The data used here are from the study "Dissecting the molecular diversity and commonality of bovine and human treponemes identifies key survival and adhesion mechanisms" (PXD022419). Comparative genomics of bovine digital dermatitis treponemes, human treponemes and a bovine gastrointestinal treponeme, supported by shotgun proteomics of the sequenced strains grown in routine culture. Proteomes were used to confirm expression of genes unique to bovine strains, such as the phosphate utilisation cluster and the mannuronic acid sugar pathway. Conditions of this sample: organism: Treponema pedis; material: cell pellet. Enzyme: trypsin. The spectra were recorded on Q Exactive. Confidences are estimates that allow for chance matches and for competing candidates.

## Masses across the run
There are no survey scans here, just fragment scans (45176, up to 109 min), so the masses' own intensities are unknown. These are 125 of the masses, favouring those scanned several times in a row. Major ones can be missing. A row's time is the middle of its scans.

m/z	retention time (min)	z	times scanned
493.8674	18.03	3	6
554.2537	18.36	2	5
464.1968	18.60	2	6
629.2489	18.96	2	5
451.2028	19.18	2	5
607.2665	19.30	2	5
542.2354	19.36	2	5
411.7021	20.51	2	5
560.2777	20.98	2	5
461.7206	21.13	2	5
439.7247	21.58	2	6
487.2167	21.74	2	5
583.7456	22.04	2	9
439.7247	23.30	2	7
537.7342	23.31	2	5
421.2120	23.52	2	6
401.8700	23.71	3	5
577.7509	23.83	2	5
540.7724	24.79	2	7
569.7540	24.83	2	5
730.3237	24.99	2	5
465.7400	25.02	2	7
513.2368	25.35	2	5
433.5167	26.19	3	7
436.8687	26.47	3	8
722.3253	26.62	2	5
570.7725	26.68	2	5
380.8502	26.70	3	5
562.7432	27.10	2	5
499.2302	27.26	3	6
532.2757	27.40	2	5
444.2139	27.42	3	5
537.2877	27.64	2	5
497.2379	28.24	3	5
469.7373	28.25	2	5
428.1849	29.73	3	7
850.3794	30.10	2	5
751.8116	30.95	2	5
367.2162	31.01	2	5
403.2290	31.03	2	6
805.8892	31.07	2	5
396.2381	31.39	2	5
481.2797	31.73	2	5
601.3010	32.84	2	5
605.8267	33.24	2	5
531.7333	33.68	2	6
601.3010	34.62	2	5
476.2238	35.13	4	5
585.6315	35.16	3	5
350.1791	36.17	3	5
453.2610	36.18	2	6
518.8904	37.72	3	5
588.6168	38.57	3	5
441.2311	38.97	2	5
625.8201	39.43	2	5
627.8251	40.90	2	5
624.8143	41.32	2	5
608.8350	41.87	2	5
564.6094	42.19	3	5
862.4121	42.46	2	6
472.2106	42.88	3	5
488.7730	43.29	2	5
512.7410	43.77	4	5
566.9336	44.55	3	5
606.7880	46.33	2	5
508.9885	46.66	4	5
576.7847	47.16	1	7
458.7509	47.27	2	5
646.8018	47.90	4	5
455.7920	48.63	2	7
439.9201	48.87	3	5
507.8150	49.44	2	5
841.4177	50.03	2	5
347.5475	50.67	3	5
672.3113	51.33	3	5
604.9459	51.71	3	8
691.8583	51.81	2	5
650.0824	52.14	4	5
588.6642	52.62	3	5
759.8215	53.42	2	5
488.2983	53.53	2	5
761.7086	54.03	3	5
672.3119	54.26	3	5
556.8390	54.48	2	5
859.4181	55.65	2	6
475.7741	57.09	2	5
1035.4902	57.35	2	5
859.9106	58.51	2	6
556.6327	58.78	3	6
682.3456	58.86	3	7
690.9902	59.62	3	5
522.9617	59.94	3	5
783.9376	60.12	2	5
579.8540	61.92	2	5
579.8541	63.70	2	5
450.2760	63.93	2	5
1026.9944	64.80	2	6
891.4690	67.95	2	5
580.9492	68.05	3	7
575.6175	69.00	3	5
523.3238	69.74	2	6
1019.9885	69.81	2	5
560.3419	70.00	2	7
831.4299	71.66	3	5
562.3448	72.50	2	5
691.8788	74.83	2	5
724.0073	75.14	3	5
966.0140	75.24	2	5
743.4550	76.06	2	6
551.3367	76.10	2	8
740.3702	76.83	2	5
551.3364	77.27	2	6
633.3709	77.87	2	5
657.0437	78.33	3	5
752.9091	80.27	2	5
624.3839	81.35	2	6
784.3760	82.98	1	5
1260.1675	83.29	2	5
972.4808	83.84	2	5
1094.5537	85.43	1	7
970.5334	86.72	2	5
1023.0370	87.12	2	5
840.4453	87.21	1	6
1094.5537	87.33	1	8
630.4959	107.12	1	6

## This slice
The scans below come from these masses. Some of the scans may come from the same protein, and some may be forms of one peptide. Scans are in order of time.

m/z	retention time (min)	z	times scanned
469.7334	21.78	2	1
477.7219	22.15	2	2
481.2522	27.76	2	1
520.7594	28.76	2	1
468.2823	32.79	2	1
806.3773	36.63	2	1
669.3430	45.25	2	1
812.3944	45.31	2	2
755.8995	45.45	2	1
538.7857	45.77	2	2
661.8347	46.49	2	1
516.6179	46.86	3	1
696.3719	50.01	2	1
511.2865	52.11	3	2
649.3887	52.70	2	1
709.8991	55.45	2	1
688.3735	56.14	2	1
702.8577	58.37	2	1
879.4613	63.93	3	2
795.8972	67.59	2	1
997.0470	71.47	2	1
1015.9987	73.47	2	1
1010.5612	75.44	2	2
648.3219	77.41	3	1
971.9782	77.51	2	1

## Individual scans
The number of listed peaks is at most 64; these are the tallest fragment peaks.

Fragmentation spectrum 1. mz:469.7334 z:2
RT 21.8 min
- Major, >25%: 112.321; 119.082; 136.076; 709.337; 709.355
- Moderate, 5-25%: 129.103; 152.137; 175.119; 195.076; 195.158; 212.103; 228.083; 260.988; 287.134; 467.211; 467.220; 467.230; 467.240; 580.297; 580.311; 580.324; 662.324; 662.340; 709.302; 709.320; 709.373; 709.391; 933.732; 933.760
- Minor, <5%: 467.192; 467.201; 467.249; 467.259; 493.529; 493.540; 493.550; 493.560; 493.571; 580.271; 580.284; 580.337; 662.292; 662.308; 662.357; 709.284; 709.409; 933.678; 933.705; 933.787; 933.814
Candidate peptides:
- TQEIYER (likely)
Source protein: (R)-2-hydroxyglutaryl-CoA dehydratase subunit beta (TPE_0939, S5ZTG6, Treponema pedis), if the peptide is right
Ions assigned: imm. Y = 136.08, y5 = 709.36, y1 = 175.12, b2-H2O = 212.10, y2-NH3 = 287.13, y3 = 467.22, y4 = 580.31

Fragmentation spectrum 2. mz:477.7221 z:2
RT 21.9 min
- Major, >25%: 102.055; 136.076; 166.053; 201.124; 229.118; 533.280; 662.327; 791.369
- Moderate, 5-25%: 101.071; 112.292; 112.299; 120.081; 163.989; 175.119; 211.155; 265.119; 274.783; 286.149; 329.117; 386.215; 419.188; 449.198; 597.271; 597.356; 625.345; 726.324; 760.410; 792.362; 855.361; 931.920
Candidate peptides:
- VEEFM[Oxidation]QR (very likely)
Source protein: ATPase AAA (TPE_1814, S6A0P6, Treponema pedis)
Ions assigned: y5-CH4SO = 662.33, a2 = 201.12, y6-CH4SO = 791.37, b2 = 229.12, imm. E = 102.06, y4-CH4SO = 533.28, y1 = 175.12, y6 = 855.36, y5 = 726.32, y2-NH3 = 286.15, imm. F = 120.08, y3-CH4SO = 386.22, imm. Q = 101.07

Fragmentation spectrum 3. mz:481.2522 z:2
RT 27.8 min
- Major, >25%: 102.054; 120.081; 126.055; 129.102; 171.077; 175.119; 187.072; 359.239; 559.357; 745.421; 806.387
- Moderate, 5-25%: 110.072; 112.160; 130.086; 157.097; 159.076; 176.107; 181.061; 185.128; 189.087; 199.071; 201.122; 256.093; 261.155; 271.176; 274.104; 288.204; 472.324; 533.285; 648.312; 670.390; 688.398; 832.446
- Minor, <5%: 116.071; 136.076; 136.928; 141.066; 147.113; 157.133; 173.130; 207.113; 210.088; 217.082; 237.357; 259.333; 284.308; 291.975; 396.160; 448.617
Candidate peptides:
- ESGESLALR (near certain)
Source protein: ATPase AAA (TPE_1814, S6A0P6, Treponema pedis)
Ions assigned: y5 = 559.36, y1 = 175.12, y3 = 359.24, a1 = 102.05, y7 = 745.42, internal GE = 187.07, y4 = 472.32, y8 = 832.45, y2 = 288.20, b2-H2O = 199.07, b3 = 274.10, internal GE-CO = 159.08, b3-H2O = 256.09, a2 = 189.09, y6-H2O = 670.39, internal LA = 185.13, y6 = 688.40, y2-NH3 = 271.18, internal SL = 201.12, b2 = 217.08, internal LA-CO = 157.13, internal SL-CO = 173.13

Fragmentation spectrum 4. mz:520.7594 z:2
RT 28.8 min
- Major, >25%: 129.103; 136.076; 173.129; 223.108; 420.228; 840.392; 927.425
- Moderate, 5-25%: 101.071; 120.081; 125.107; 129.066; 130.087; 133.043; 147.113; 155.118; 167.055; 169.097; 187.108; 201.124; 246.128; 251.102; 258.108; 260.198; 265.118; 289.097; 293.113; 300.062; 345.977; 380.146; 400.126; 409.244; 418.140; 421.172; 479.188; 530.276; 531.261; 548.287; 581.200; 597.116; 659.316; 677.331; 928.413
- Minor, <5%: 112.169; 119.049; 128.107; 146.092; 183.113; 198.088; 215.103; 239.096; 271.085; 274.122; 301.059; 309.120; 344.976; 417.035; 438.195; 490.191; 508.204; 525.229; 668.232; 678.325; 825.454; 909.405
Candidate peptides:
- LSYEQC[Carbamidomethyl]IK (near certain)
Source protein: ATPase AAA (TPE_1814, S6A0P6, Treponema pedis)
Ions assigned: imm. Y = 136.08, a2 = 173.13, y7 = 927.43, y6 = 840.39, y3 = 420.23, internal SY-CO = 223.11, y1-H2O = 129.10, y5 = 677.33, y1 = 147.11, y4-NH3 = 531.26, y4 = 548.29, y1-NH3 = 130.09, b2 = 201.12, internal EQC[Carbamidomethyl]-H2O = 400.13, internal C[Carbamidomethyl]I-CO = 246.13, internal YE-CO = 265.12, y5-H2O = 659.32, y2 = 260.20, internal EQ = 258.11, internal YE = 293.11, y4-H2O = 530.28, imm. Q = 101.07, internal SY = 251.10, internal YEQ = 421.17, internal QC[Carbamidomethyl] = 289.10, imm. C(cam) = 133.04, internal EQC[Carbamidomethyl] = 418.14, internal YEQC[Carbamidomethyl] = 581.20, internal SYE = 380.15, internal SYEQ = 508.20, b2-H2O = 183.11, internal C[Carbamidomethyl]I = 274.12

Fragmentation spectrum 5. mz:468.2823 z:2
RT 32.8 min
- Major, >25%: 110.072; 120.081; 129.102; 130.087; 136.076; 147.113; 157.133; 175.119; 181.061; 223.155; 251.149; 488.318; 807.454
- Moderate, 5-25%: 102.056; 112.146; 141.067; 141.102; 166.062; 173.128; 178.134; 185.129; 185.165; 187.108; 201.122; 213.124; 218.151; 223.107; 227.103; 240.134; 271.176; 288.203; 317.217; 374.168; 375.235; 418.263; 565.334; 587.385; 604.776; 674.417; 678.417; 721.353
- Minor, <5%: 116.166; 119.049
Candidate peptides:
- KELFTGLK (near certain)
Source protein: a variant or close relative of ATPase AAA (TPE_1814, S6A0P6, Treponema pedis)
Ions assigned: y1-H2O = 129.10, imm. F = 120.08, y1 = 147.11, y1-NH3 = 130.09, y7 = 807.45, y6 = 678.42, y4 = 418.26, y5 = 565.33, imm. E = 102.06, b2-H2O = 240.13, y4-NH3^2 = 201.12, y3 = 317.22

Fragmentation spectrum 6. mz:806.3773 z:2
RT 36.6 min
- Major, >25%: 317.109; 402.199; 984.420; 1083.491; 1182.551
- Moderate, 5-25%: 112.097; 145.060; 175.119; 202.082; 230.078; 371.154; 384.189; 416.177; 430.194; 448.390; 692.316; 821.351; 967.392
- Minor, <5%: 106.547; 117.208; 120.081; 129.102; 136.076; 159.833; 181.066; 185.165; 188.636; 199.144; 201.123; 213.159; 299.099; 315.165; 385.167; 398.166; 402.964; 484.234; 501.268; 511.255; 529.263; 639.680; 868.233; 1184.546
Candidate peptides:
- SGGDIVVYENC[Carbamidomethyl]SGVR (near certain)
Source protein: (R)-2-hydroxyglutaryl-CoA dehydratase subunit beta (TPE_0939, S5ZTG6, Treponema pedis)
Ions assigned: y9 = 1083.49, y8 = 984.42, b4 = 317.11, y10 = 1182.55, a5 = 402.20, y6 = 692.32, y7 = 821.35, b5 = 430.19, y1 = 175.12, b2 = 145.06, b3 = 202.08, internal GGD = 230.08, y8-NH3 = 967.39, internal IV = 213.16, imm. Y = 136.08, b6 = 529.26, internal IV-CO = 185.17, a6 = 501.27, b4-H2O = 299.10, b6-H2O = 511.26, internal VV = 199.14

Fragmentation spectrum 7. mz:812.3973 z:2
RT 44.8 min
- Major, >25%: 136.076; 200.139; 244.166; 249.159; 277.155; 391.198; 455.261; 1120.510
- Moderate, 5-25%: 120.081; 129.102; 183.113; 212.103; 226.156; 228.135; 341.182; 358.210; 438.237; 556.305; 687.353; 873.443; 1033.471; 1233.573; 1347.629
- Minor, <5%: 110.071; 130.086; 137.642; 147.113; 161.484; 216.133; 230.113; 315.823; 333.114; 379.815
Candidate peptides:
- YLNISC[Carbamidomethyl]SVMTPNPK (near certain)
Source protein: (R)-2-hydroxyglutaryl-CoA dehydratase subunit beta (TPE_0939, S5ZTG6, Treponema pedis)
Ions assigned: imm. Y = 136.08, a2 = 249.16, y4 = 455.26, y2 = 244.17, b3 = 391.20, b2 = 277.16, y10 = 1120.51, internal LN-CO = 200.14, internal LN = 228.14, internal PN = 212.10, y1-H2O = 129.10, y5 = 556.31, y4-NH3 = 438.24, y6 = 687.35, y12 = 1347.63, y11 = 1233.57, y8 = 873.44, y2-H2O = 226.16, y3 = 358.21, y9 = 1033.47, y3-NH3 = 341.18, y1-NH3 = 130.09, y1 = 147.11

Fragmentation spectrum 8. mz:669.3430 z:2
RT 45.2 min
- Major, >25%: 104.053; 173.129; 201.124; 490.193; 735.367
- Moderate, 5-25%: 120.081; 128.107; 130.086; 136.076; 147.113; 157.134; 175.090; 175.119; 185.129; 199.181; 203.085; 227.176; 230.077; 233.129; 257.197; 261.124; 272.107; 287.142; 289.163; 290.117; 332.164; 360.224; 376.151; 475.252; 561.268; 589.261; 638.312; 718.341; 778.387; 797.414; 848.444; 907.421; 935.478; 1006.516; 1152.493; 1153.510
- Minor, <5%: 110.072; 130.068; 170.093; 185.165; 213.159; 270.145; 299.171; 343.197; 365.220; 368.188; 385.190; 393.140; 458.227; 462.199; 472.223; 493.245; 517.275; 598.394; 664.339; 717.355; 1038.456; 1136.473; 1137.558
Candidate peptides:
- SIMASIPYDNVK (near certain)
Source protein: ATPase AAA (TPE_1814, S6A0P6, Treponema pedis)
Ions assigned: a2 = 173.13, y6 = 735.37, b2 = 201.12, internal PYDN = 490.19, imm. M = 104.05, internal MAS-H2O = 272.11, internal PYDNV = 589.26, internal PYD = 376.15, imm. Y = 136.08, b3 = 332.16, internal MAS = 290.12, y3 = 360.22, internal PY-CO = 233.13, internal DN = 230.08, y7 = 848.44, internal MA-CO = 175.09, y4 = 475.25, internal MA = 203.09, y1 = 147.11, y8 = 935.48, y6-NH3 = 718.34, internal PY = 261.12, y9 = 1006.52, y5 = 638.31, y1-NH3 = 130.09, internal YDN = 393.14, b4-H2O = 385.19, b5-H2O = 472.22, y10 = 1137.56, y3-NH3 = 343.20, y4-NH3 = 458.23, y6-H2O = 717.36, y6^2 = 368.19
Likely interfering peptide: AINMENFVENR (2+, m/z 668.82): y1 = 175.12, b2 = 185.13, y2 = 289.16, b3 = 299.17, y4 = 517.28, y5 = 664.34, y6 = 778.39, y7 = 907.42

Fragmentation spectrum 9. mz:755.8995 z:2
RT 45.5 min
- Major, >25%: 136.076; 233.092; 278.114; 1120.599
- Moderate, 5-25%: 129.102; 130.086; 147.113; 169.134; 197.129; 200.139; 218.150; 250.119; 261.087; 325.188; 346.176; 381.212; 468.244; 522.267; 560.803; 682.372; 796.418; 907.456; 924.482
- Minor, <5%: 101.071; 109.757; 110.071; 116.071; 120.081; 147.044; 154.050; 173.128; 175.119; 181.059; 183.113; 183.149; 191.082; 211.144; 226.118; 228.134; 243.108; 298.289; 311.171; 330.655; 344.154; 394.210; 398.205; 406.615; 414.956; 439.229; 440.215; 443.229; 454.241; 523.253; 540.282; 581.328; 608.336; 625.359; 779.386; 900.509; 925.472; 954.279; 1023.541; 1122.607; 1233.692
Candidate peptides:
- YNLPVQNTLSYAK (near certain)
Source protein: ATPase AAA (TPE_1814, S6A0P6, Treponema pedis)
Ions assigned: imm. Y = 136.08, b2 = 278.11, y10 = 1120.60, internal PV-CO = 169.13, b2-NH3 = 261.09, internal NLP = 325.19, y8 = 924.48, a2 = 250.12, y1 = 147.11, y4 = 468.24, internal PV = 197.13, y2 = 218.15, y10^2 = 560.80, y6 = 682.37, y1-H2O = 129.10, y7 = 796.42, y2-H2O = 200.14, y8-NH3 = 907.46, y1-NH3 = 130.09, y3 = 381.21, y9 = 1023.54, y5 = 581.33, internal NL = 228.13, internal QNT = 344.15, internal PVQN = 439.23, y7-NH3 = 779.39, y11 = 1233.69, internal QN = 243.11, y11-H2O^2 = 608.34, imm. Q = 101.07, internal LP-CO = 183.15, internal LP = 211.14

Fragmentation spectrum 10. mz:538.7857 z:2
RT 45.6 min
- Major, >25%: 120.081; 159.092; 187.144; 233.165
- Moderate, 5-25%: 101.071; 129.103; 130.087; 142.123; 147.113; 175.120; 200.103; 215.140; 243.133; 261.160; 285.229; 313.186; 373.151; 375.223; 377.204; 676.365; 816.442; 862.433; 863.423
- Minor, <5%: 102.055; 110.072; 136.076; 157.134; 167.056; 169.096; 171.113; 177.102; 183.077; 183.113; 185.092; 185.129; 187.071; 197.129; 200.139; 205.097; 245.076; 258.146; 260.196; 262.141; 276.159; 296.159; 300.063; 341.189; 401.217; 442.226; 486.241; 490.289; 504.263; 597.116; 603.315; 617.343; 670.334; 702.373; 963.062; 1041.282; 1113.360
Candidate peptides:
- TIGEWLTEK (near certain)
Source protein: ATPase AAA (TPE_1814, S6A0P6, Treponema pedis)
Ions assigned: a2 = 187.14, imm. W = 159.09, y7 = 862.43, y1-H2O = 129.10, internal GEW = 373.15, b2 = 215.14, y1 = 147.11, y3 = 377.20, y5 = 676.37, y1-NH3 = 130.09, imm. E = 102.06, internal GE = 187.07, internal IG = 171.11, b2-H2O = 197.13, internal WLT = 401.22, y4 = 490.29, y2-H2O = 258.15, y2 = 276.16

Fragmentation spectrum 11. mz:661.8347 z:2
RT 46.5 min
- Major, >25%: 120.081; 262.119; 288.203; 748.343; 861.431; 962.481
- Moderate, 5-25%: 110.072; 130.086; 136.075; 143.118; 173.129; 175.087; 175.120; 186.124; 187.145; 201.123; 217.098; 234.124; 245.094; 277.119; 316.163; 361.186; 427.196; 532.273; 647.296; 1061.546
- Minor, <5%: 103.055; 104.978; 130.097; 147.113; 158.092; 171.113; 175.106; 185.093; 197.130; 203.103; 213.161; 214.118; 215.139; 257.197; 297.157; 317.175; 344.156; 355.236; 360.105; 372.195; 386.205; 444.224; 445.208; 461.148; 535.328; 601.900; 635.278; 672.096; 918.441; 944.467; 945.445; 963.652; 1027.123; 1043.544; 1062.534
Candidate peptides:
- FNVTITDEDLR (near certain)
Source protein: (R)-2-hydroxyglutaryl-CoA dehydratase subunit beta (TPE_0939, S5ZTG6, Treponema pedis)
Ions assigned: imm. F = 120.08, b2 = 262.12, y8 = 962.48, y2 = 288.20, y6 = 748.34, y7 = 861.43, y9 = 1061.55, y1 = 175.12, b2-NH3 = 245.09, y4 = 532.27, a2 = 234.12, internal VT-CO = 173.13, internal VT = 201.12, internal TI-CO = 187.15, internal NV-CO = 186.12, b3 = 361.19, y5 = 647.30, b4-H2O = 444.22, b4-NH3 = 445.21, internal TDED = 461.15, y8-NH3 = 945.45, b3-NH3 = 344.16, internal NV = 214.12, y8-H2O = 944.47, y3-NH3 = 386.21, y9-H2O = 1043.54, internal TI = 215.14, y1-NH3 = 158.09, internal DED = 360.11, internal TI-H2O = 197.13

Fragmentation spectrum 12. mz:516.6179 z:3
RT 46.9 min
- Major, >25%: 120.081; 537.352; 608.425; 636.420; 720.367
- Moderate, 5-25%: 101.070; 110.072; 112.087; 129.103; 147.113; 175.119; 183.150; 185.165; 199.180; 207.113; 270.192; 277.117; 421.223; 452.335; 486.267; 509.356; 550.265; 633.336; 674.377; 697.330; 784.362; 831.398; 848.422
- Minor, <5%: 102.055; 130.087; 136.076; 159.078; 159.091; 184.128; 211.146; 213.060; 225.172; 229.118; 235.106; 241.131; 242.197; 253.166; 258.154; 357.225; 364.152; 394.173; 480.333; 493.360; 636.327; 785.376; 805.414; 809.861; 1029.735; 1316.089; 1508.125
Candidate peptides:
- RLPIGVQSFEVM[Oxidation]R (near certain)
Source protein: ATPase AAA (TPE_1814, S6A0P6, Treponema pedis)
Ions assigned: b5 = 537.35, imm. F = 120.08, y6-CH4SO = 720.37, a6 = 608.43, b6 = 636.42, y4-CH4SO = 486.27, imm. Q = 101.07, y1 = 175.12, y5-CH4SO = 633.34, a4 = 452.34, internal SF-CO = 207.11, b2 = 270.19, y6 = 784.36, internal FE = 277.12, y7-CH4SO = 848.42, y4 = 550.27, imm. R-NH3 = 112.09, y5 = 697.33, y3 = 421.22, a5 = 509.36, internal LP-CO = 183.15, y3-CH4SO = 357.23, b4 = 480.33, internal SFE = 364.15, imm. E = 102.06, y2-CH4SO = 258.15, a2 = 242.20, b3^2 = 184.13, internal SF = 235.11, b2-NH3 = 253.17, internal LP = 211.15, internal EV = 229.12

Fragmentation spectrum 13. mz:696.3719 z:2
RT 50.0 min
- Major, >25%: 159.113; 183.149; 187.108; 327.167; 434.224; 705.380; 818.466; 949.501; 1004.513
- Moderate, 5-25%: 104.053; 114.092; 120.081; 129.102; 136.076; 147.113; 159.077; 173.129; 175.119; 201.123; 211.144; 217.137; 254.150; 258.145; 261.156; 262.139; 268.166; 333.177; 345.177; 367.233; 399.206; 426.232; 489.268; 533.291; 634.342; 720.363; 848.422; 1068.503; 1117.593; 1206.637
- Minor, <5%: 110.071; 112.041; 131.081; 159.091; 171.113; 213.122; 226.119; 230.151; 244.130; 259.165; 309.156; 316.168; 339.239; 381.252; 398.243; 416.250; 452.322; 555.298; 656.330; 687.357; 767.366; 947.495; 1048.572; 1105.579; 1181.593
Candidate peptides:
- LPIGVQSFEVM[Oxidation]R (very likely)
Source protein: ATPase AAA (TPE_1814, S6A0P6, Treponema pedis)
Ions assigned: y9-CH4SO = 1004.51, a2 = 183.15, b2 = 211.14, imm. F = 120.08, y7-CH4SO = 848.42, y1 = 175.12, imm. M = 104.05, y9 = 1068.50, y8-CH4SO = 947.50, b4 = 381.25, y10 = 1181.59, p-H2O^2 = 687.36
Likely interfering peptide: SVTGVMLATVTADK (2+, m/z 696.88): y1 = 147.11, b2 = 187.11, y2 = 262.14, y3 = 333.18, b4 = 345.18, y4 = 434.22, y5 = 533.29, y6 = 634.34, y7 = 705.38, y8 = 818.47, y9 = 949.50, y10 = 1048.57, y12 = 1206.64

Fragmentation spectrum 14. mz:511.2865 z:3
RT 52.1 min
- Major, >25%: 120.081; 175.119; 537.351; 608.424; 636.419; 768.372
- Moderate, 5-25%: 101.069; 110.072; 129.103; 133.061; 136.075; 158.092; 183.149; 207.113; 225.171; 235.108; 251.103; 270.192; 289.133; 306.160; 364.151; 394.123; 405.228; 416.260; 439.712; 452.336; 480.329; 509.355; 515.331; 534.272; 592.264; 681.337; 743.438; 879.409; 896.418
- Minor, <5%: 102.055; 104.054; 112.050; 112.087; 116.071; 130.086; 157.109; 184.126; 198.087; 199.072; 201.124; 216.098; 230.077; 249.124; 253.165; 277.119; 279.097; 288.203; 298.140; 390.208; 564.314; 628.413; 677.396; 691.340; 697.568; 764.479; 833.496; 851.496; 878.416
Compared with scan 12, the neutral mass is about 15.99 Da lighter. The peaks in common include scan 12's b2, b3^2, b4, b5, b6 and y1. Moved by the same mass: that scan's y3 to 405.23, y4 to 534.27, y5 to 681.34, y6 to 768.37.
Candidate peptides:
- RLPIGVQSFEVMR (near certain)
Source protein: ATPase AAA (TPE_1814, S6A0P6, Treponema pedis)
Ions assigned: b5 = 537.35, imm. F = 120.08, y6 = 768.37, a6 = 608.42, y1 = 175.12, b6 = 636.42, y4 = 534.27, y7-NH3 = 879.41, y5 = 681.34, y3 = 405.23, a4 = 452.34, b2 = 270.19, a5 = 509.36, internal SF-CO = 207.11, internal SFE = 364.15, y2 = 306.16, y2-NH3 = 289.13, internal SF = 235.11, y1-NH3 = 158.09, b4 = 480.33, y7-H2O^2 = 439.71, imm. R-NH3 = 112.09, internal FE = 277.12, y1-H2O = 157.11, b7 = 764.48, b10^2 = 564.31, y7-H2O = 878.42, imm. M = 104.05, internal QS-H2O = 198.09, internal QS = 216.10, imm. E = 102.06, b3^2 = 184.13, b8-H2O = 833.50, b2-NH3 = 253.17, internal FE-CO = 249.12

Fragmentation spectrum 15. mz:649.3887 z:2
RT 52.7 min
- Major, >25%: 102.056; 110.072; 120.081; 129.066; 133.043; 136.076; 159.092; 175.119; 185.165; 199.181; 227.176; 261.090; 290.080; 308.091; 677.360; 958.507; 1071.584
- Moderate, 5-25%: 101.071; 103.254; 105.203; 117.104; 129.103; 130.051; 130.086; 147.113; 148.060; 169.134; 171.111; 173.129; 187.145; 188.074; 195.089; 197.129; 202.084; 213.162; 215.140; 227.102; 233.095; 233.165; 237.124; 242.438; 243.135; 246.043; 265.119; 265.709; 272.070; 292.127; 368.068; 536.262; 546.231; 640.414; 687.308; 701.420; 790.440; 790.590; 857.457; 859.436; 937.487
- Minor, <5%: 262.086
Candidate peptides:
- ILITGC[Carbamidomethyl]PVLGVR (very likely)
Source protein: (R)-2-hydroxyglutaryl-CoA dehydratase subunit beta (TPE_0939, S5ZTG6, Treponema pedis)
Ions assigned: a2 = 199.18, b2 = 227.18, y9 = 958.51, imm. C(cam) = 133.04, y1 = 175.12, y10 = 1071.58, y8 = 857.46, y6 = 640.41

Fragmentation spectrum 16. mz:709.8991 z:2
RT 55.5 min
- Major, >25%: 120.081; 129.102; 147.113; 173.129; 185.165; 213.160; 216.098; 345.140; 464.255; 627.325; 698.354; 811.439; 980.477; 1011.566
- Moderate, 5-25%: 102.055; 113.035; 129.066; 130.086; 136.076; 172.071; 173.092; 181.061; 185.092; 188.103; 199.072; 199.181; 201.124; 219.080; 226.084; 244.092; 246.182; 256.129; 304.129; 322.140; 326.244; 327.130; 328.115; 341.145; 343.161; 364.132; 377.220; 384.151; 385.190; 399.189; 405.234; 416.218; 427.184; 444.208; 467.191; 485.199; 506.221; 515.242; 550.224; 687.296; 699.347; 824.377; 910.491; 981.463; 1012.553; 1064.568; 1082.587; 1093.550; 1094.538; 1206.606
Candidate peptides:
- IVLIGVSFNAEEK (very likely)
Source protein: ATPase AAA (TPE_1814, S6A0P6, Treponema pedis)
Ions assigned: b2 = 213.16, a2 = 185.17, y1 = 147.11, y9 = 980.48, imm. F = 120.08, y1-H2O = 129.10, y1-NH3 = 130.09, b3 = 326.24, y7 = 824.38, y10 = 1093.55, imm. E = 102.06
Likely interfering peptide: TNEVAGDGTTTATVLAYSMVK (3+, m/z 710.35): b2 = 216.10, y2 = 246.18, b3 = 345.14, y3 = 377.22, b4 = 444.21, y4 = 464.26, b7 = 687.30, y6 = 698.35, y7 = 811.44, y10 = 1082.59

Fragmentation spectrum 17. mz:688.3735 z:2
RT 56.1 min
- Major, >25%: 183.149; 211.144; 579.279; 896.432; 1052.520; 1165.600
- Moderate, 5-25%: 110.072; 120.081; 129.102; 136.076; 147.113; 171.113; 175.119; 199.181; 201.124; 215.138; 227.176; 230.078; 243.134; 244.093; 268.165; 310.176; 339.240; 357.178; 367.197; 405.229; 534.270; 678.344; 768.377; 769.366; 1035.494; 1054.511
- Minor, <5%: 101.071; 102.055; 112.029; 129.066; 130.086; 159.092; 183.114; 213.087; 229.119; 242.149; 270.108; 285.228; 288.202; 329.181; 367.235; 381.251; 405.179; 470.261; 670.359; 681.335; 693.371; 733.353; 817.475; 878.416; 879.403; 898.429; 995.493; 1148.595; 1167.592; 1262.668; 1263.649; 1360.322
Against scan 13, this peptide measures about 16.00 Da lighter. Recurring here: that scan's b2, b4 and y1. Shifted by that mass: scan 13's y9 to 1052.52, y10 to 1165.60.
Candidate peptides:
- LPIGVQSFEVMR (near certain)
Source protein: ATPase AAA (TPE_1814, S6A0P6, Treponema pedis)
Ions assigned: y9 = 1052.52, a2 = 183.15, y10 = 1165.60, b2 = 211.14, y7 = 896.43, y1 = 175.12, internal PIG = 268.17, y6 = 768.38, imm. F = 120.08, internal IG = 171.11, y3 = 405.23, y9-NH3 = 1035.49, internal EV-CO = 201.12, y4 = 534.27, y8 = 995.49, y7-NH3 = 879.40, internal PIGV = 367.24, imm. E = 102.06, b4 = 381.25, y11 = 1262.67, internal EV = 229.12, imm. Q = 101.07, y5 = 681.34, y7-H2O = 878.42

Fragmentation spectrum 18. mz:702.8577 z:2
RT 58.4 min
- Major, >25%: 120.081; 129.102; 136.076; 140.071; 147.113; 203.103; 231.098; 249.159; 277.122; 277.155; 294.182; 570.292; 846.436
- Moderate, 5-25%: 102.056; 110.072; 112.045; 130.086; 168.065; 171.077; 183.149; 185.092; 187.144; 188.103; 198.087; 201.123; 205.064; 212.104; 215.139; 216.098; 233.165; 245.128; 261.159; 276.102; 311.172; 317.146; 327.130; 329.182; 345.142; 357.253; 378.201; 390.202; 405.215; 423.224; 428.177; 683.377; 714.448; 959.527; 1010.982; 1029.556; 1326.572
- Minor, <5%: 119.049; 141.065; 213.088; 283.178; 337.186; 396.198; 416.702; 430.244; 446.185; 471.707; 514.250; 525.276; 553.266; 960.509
Candidate peptides:
- TENTIYIFEFK (near certain)
Source protein: ATPase AAA (TPE_1814, S6A0P6, Treponema pedis)
Ions assigned: a2 = 203.10, imm. F = 120.08, imm. Y = 136.08, b2 = 231.10, y2 = 294.18, y6 = 846.44, y1 = 147.11, y4 = 570.29, y2-NH3 = 277.16, y1-H2O = 129.10, internal NT = 216.10, y1-NH3 = 130.09, y3-H2O = 405.22, internal NT-H2O = 198.09, internal NT-CO = 188.10, y3 = 423.22, internal IF = 261.16, y7 = 959.53, internal NTI = 329.18, a3 = 317.15, imm. E = 102.06, b3 = 345.14, b4-H2O = 428.18, internal IFE = 390.20, internal TI = 215.14, internal NTI-H2O = 311.17, internal TIY = 378.20, y5 = 683.38, internal IF-CO = 233.17, b3-H2O = 327.13, internal TI-CO = 187.14, b4 = 446.19, y4-NH3 = 553.27, b2-H2O = 213.09

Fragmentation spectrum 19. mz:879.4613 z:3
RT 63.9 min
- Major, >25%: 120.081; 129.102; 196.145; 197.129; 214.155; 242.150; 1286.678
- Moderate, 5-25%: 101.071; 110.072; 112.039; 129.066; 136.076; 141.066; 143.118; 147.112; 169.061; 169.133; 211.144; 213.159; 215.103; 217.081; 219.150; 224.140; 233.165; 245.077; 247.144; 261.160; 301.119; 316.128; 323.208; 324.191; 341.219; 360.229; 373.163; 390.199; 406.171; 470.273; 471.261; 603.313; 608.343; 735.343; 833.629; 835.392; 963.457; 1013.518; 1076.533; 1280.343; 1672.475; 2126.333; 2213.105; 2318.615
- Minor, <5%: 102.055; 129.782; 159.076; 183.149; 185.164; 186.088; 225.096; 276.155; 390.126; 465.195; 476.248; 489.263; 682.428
Candidate peptides:
- QIVFLVDEYDKPLLQTMNVNEK (near certain)
Source protein: ATPase AAA (TPE_1814, S6A0P6, Treponema pedis)
Ions assigned: imm. F = 120.08, a2 = 214.16, y1-H2O = 129.10, y11 = 1286.68, b2 = 242.15, y3 = 390.20, b3-NH3 = 324.19, internal VF = 247.14, b4-NH3 = 471.26, b2-H2O = 224.14, b3 = 341.22, internal FL-CO = 233.17, imm. Y = 136.08, internal FL = 261.16, internal DE = 245.08, y1 = 147.11, y9 = 1076.53, internal PL = 211.14, y8 = 963.46, y7 = 835.39, internal VF-CO = 219.15, a1 = 101.07, internal DE-CO = 217.08, y5 = 603.31, b4-H2O = 470.27, internal IVF = 360.23, internal VD = 215.10, b3-H2O = 323.21, internal IV = 213.16, y2 = 276.16, internal IV-CO = 185.16, y4 = 489.26, imm. E = 102.06, b6-H2O = 682.43, internal PL-CO = 183.15

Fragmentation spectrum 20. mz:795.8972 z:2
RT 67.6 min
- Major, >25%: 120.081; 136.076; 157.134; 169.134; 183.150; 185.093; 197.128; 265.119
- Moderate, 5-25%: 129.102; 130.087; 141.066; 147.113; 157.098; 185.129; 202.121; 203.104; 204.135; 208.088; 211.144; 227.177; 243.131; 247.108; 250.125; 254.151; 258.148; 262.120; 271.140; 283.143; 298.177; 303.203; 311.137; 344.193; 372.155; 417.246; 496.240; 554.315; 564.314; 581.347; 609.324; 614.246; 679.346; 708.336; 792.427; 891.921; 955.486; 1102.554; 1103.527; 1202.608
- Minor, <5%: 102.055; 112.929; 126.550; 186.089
Candidate peptides:
- EYPVFYLDFNVGK (near certain)
Source protein: ATPase AAA (TPE_1814, S6A0P6, Treponema pedis)
Ions assigned: imm. F = 120.08, imm. Y = 136.08, a2 = 265.12, y1-H2O = 129.10, y2 = 204.14, y1-NH3 = 130.09, y6 = 679.35, y5 = 564.31, y8 = 955.49, y1 = 147.11, y9 = 1102.55, y3 = 303.20, y7 = 792.43, y4 = 417.25, internal NVG = 271.14, b3-H2O = 372.16, a1 = 102.06

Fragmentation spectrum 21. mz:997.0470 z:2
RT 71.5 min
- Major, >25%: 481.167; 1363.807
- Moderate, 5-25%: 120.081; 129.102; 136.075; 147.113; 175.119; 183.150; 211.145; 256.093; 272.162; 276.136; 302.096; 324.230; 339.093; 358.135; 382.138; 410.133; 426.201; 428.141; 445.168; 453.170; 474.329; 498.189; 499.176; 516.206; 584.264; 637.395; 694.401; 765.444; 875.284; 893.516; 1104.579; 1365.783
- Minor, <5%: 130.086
Candidate peptides:
- AGNDSAIPILFQAGYLTIK selected as M+1 (near certain)
Source protein: ATPase AAA (TPE_1814, S6A0P6, Treponema pedis)
Ions assigned: y12 = 1363.81, internal IP-CO = 183.15, internal IP = 211.15, imm. F = 120.08, b4 = 358.14, b6-NH3 = 499.18, y6 = 694.40, b6 = 516.21, b5-NH3 = 428.14, y7 = 765.44, internal IPI = 324.23, b5 = 445.17, b6-H2O = 498.19, internal SAI = 272.16, y8 = 893.52, y4 = 474.33, y5 = 637.40, y1-H2O = 129.10, y1 = 147.11, imm. Y = 136.08, internal FQ = 276.14, y1-NH3 = 130.09

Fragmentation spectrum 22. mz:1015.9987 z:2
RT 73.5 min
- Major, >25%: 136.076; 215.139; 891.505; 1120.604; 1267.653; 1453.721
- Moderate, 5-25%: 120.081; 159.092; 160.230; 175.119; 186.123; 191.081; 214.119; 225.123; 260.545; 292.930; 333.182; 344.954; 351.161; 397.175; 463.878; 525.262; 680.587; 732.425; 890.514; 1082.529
Candidate peptides:
- ELGDYWFETGTPTFLVR (very likely)
Source protein: a variant or close relative of ATPase AAA (TPE_1814, S6A0P6, Treponema pedis)
Ions assigned: imm. Y = 136.08, y11 = 1267.65, y10 = 1120.60, y12 = 1453.72, a2 = 215.14, b4-H2O = 397.18, y8 = 890.51, imm. W = 159.09, b2-H2O = 225.12, y1 = 175.12, imm. F = 120.08

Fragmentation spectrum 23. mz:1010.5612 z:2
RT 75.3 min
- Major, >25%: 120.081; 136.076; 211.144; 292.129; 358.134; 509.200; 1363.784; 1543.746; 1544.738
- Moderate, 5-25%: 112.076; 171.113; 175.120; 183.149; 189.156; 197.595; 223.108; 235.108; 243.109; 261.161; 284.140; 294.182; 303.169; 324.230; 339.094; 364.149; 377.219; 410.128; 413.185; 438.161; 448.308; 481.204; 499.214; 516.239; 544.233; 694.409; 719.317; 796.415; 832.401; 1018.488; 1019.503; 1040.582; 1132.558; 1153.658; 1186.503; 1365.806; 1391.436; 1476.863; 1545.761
Candidate peptides:
- AGNDSVIPILFQAGYLTIK (very likely)
Source protein: a variant or close relative of ATPase AAA (TPE_1814, S6A0P6, Treponema pedis)
Ions assigned: y12 = 1363.78, internal AGY = 292.13, b4 = 358.13, imm. Y = 136.08, imm. F = 120.08, y6 = 694.41, y9 = 1040.58, y13 = 1476.86, y10 = 1153.66, b6 = 544.23, a6 = 516.24, b3 = 243.11

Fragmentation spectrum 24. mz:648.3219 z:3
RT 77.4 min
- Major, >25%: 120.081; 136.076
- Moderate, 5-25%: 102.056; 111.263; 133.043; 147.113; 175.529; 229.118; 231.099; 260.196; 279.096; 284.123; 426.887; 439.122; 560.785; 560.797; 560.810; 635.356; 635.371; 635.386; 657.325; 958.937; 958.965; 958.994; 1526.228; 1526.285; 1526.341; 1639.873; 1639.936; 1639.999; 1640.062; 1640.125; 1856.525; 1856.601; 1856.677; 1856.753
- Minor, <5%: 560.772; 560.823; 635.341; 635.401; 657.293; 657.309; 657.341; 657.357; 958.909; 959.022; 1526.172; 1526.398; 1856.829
Candidate peptides:
- YDC[Carbamidomethyl]VEALTENLDLFLK (very likely)
Source protein: ATPase AAA (TPE_1814, S6A0P6, Treponema pedis)
Ions assigned: imm. Y = 136.08, imm. F = 120.08, imm. C(cam) = 133.04, y2 = 260.20, y1 = 147.11, b2 = 279.10, imm. E = 102.06, b3 = 439.12, y5 = 635.37

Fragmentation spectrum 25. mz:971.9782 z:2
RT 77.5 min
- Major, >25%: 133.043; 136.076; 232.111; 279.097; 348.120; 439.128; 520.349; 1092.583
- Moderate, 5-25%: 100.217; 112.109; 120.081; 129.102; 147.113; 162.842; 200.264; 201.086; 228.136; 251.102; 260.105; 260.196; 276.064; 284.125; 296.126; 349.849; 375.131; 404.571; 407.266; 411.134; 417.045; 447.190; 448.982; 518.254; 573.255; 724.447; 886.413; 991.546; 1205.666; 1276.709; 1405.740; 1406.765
The same neutral mass as scan 24, at another charge and at about the same time. The peaks in common include that scan's b2, b3, y1 and y2.
Candidate peptides:
- YDC[Carbamidomethyl]VEALTENLDLFLK (near certain)
Source protein: ATPase AAA (TPE_1814, S6A0P6, Treponema pedis)
Ions assigned: b3 = 439.13, imm. Y = 136.08, imm. C(cam) = 133.04, y4 = 520.35, y9 = 1092.58, internal C[Carbamidomethyl]V-CO = 232.11, b2 = 279.10, y12 = 1405.74, y2 = 260.20, y10 = 1205.67, y3 = 407.27, y11 = 1276.71, y1 = 147.11, internal DC[Carbamidomethyl]V = 375.13, internal DC[Carbamidomethyl] = 276.06, y8 = 991.55, imm. F = 120.08, internal C[Carbamidomethyl]V = 260.11, y1-H2O = 129.10, a2 = 251.10, internal EA = 201.09, a3 = 411.13, internal NL = 228.14

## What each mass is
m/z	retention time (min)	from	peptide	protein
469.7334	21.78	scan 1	TQEIYER (uncertain)	(R)-2-hydroxyglutaryl-CoA dehydratase subunit beta (S5ZTG6), if the peptide is right
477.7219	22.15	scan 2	VEEFM[Oxidation]QR	ATPase AAA (S6A0P6)
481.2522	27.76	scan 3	ESGESLALR	ATPase AAA (S6A0P6)
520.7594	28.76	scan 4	LSYEQC[Carbamidomethyl]IK	ATPase AAA (S6A0P6)
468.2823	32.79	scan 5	KELFTGLK	a variant or close relative of ATPase AAA (S6A0P6)
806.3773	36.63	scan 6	SGGDIVVYENC[Carbamidomethyl]SGVR	(R)-2-hydroxyglutaryl-CoA dehydratase subunit beta (S5ZTG6)
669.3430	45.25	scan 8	SIMASIPYDNVK	ATPase AAA (S6A0P6)
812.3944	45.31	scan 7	YLNISC[Carbamidomethyl]SVMTPNPK	(R)-2-hydroxyglutaryl-CoA dehydratase subunit beta (S5ZTG6)
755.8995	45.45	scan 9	YNLPVQNTLSYAK	ATPase AAA (S6A0P6)
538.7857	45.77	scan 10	TIGEWLTEK	ATPase AAA (S6A0P6)
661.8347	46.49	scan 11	FNVTITDEDLR	(R)-2-hydroxyglutaryl-CoA dehydratase subunit beta (S5ZTG6)
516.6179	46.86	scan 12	RLPIGVQSFEVM[Oxidation]R	ATPase AAA (S6A0P6)
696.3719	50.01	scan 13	LPIGVQSFEVM[Oxidation]R	ATPase AAA (S6A0P6)
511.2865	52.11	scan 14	RLPIGVQSFEVMR	ATPase AAA (S6A0P6)
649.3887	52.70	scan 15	ILITGC[Carbamidomethyl]PVLGVR	(R)-2-hydroxyglutaryl-CoA dehydratase subunit beta (S5ZTG6)
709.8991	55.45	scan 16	IVLIGVSFNAEEK	ATPase AAA (S6A0P6)
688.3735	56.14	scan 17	LPIGVQSFEVMR	ATPase AAA (S6A0P6)
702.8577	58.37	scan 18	TENTIYIFEFK	ATPase AAA (S6A0P6)
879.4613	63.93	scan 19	QIVFLVDEYDKPLLQTMNVNEK	ATPase AAA (S6A0P6)
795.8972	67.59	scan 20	EYPVFYLDFNVGK	ATPase AAA (S6A0P6)
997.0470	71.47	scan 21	AGNDSAIPILFQAGYLTIK selected as M+1	ATPase AAA (S6A0P6)
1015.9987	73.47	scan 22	ELGDYWFETGTPTFLVR	a variant or close relative of ATPase AAA (S6A0P6)
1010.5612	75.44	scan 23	AGNDSVIPILFQAGYLTIK	a variant or close relative of ATPase AAA (S6A0P6)
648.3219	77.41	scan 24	YDC[Carbamidomethyl]VEALTENLDLFLK	ATPase AAA (S6A0P6)
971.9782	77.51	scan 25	YDC[Carbamidomethyl]VEALTENLDLFLK	ATPase AAA (S6A0P6)

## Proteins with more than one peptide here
- Scans 2, 3, 4, 5, 8, 9, 10, 12, 13, 14, 16, 17, 18, 19, 20, 21, 22, 23, 24 and 25: 17 peptides of ATPase AAA (TPE_1814, S6A0P6, Treponema pedis) or of its close relatives.
- Scans 6, 7, 11 and 15: 4 peptides of (R)-2-hydroxyglutaryl-CoA dehydratase subunit beta (TPE_0939, S5ZTG6, Treponema pedis). These scans cover residues 162-172, 249-260, 270-284 and 304-317 of its 390 residues. Scan 1 may belong here too.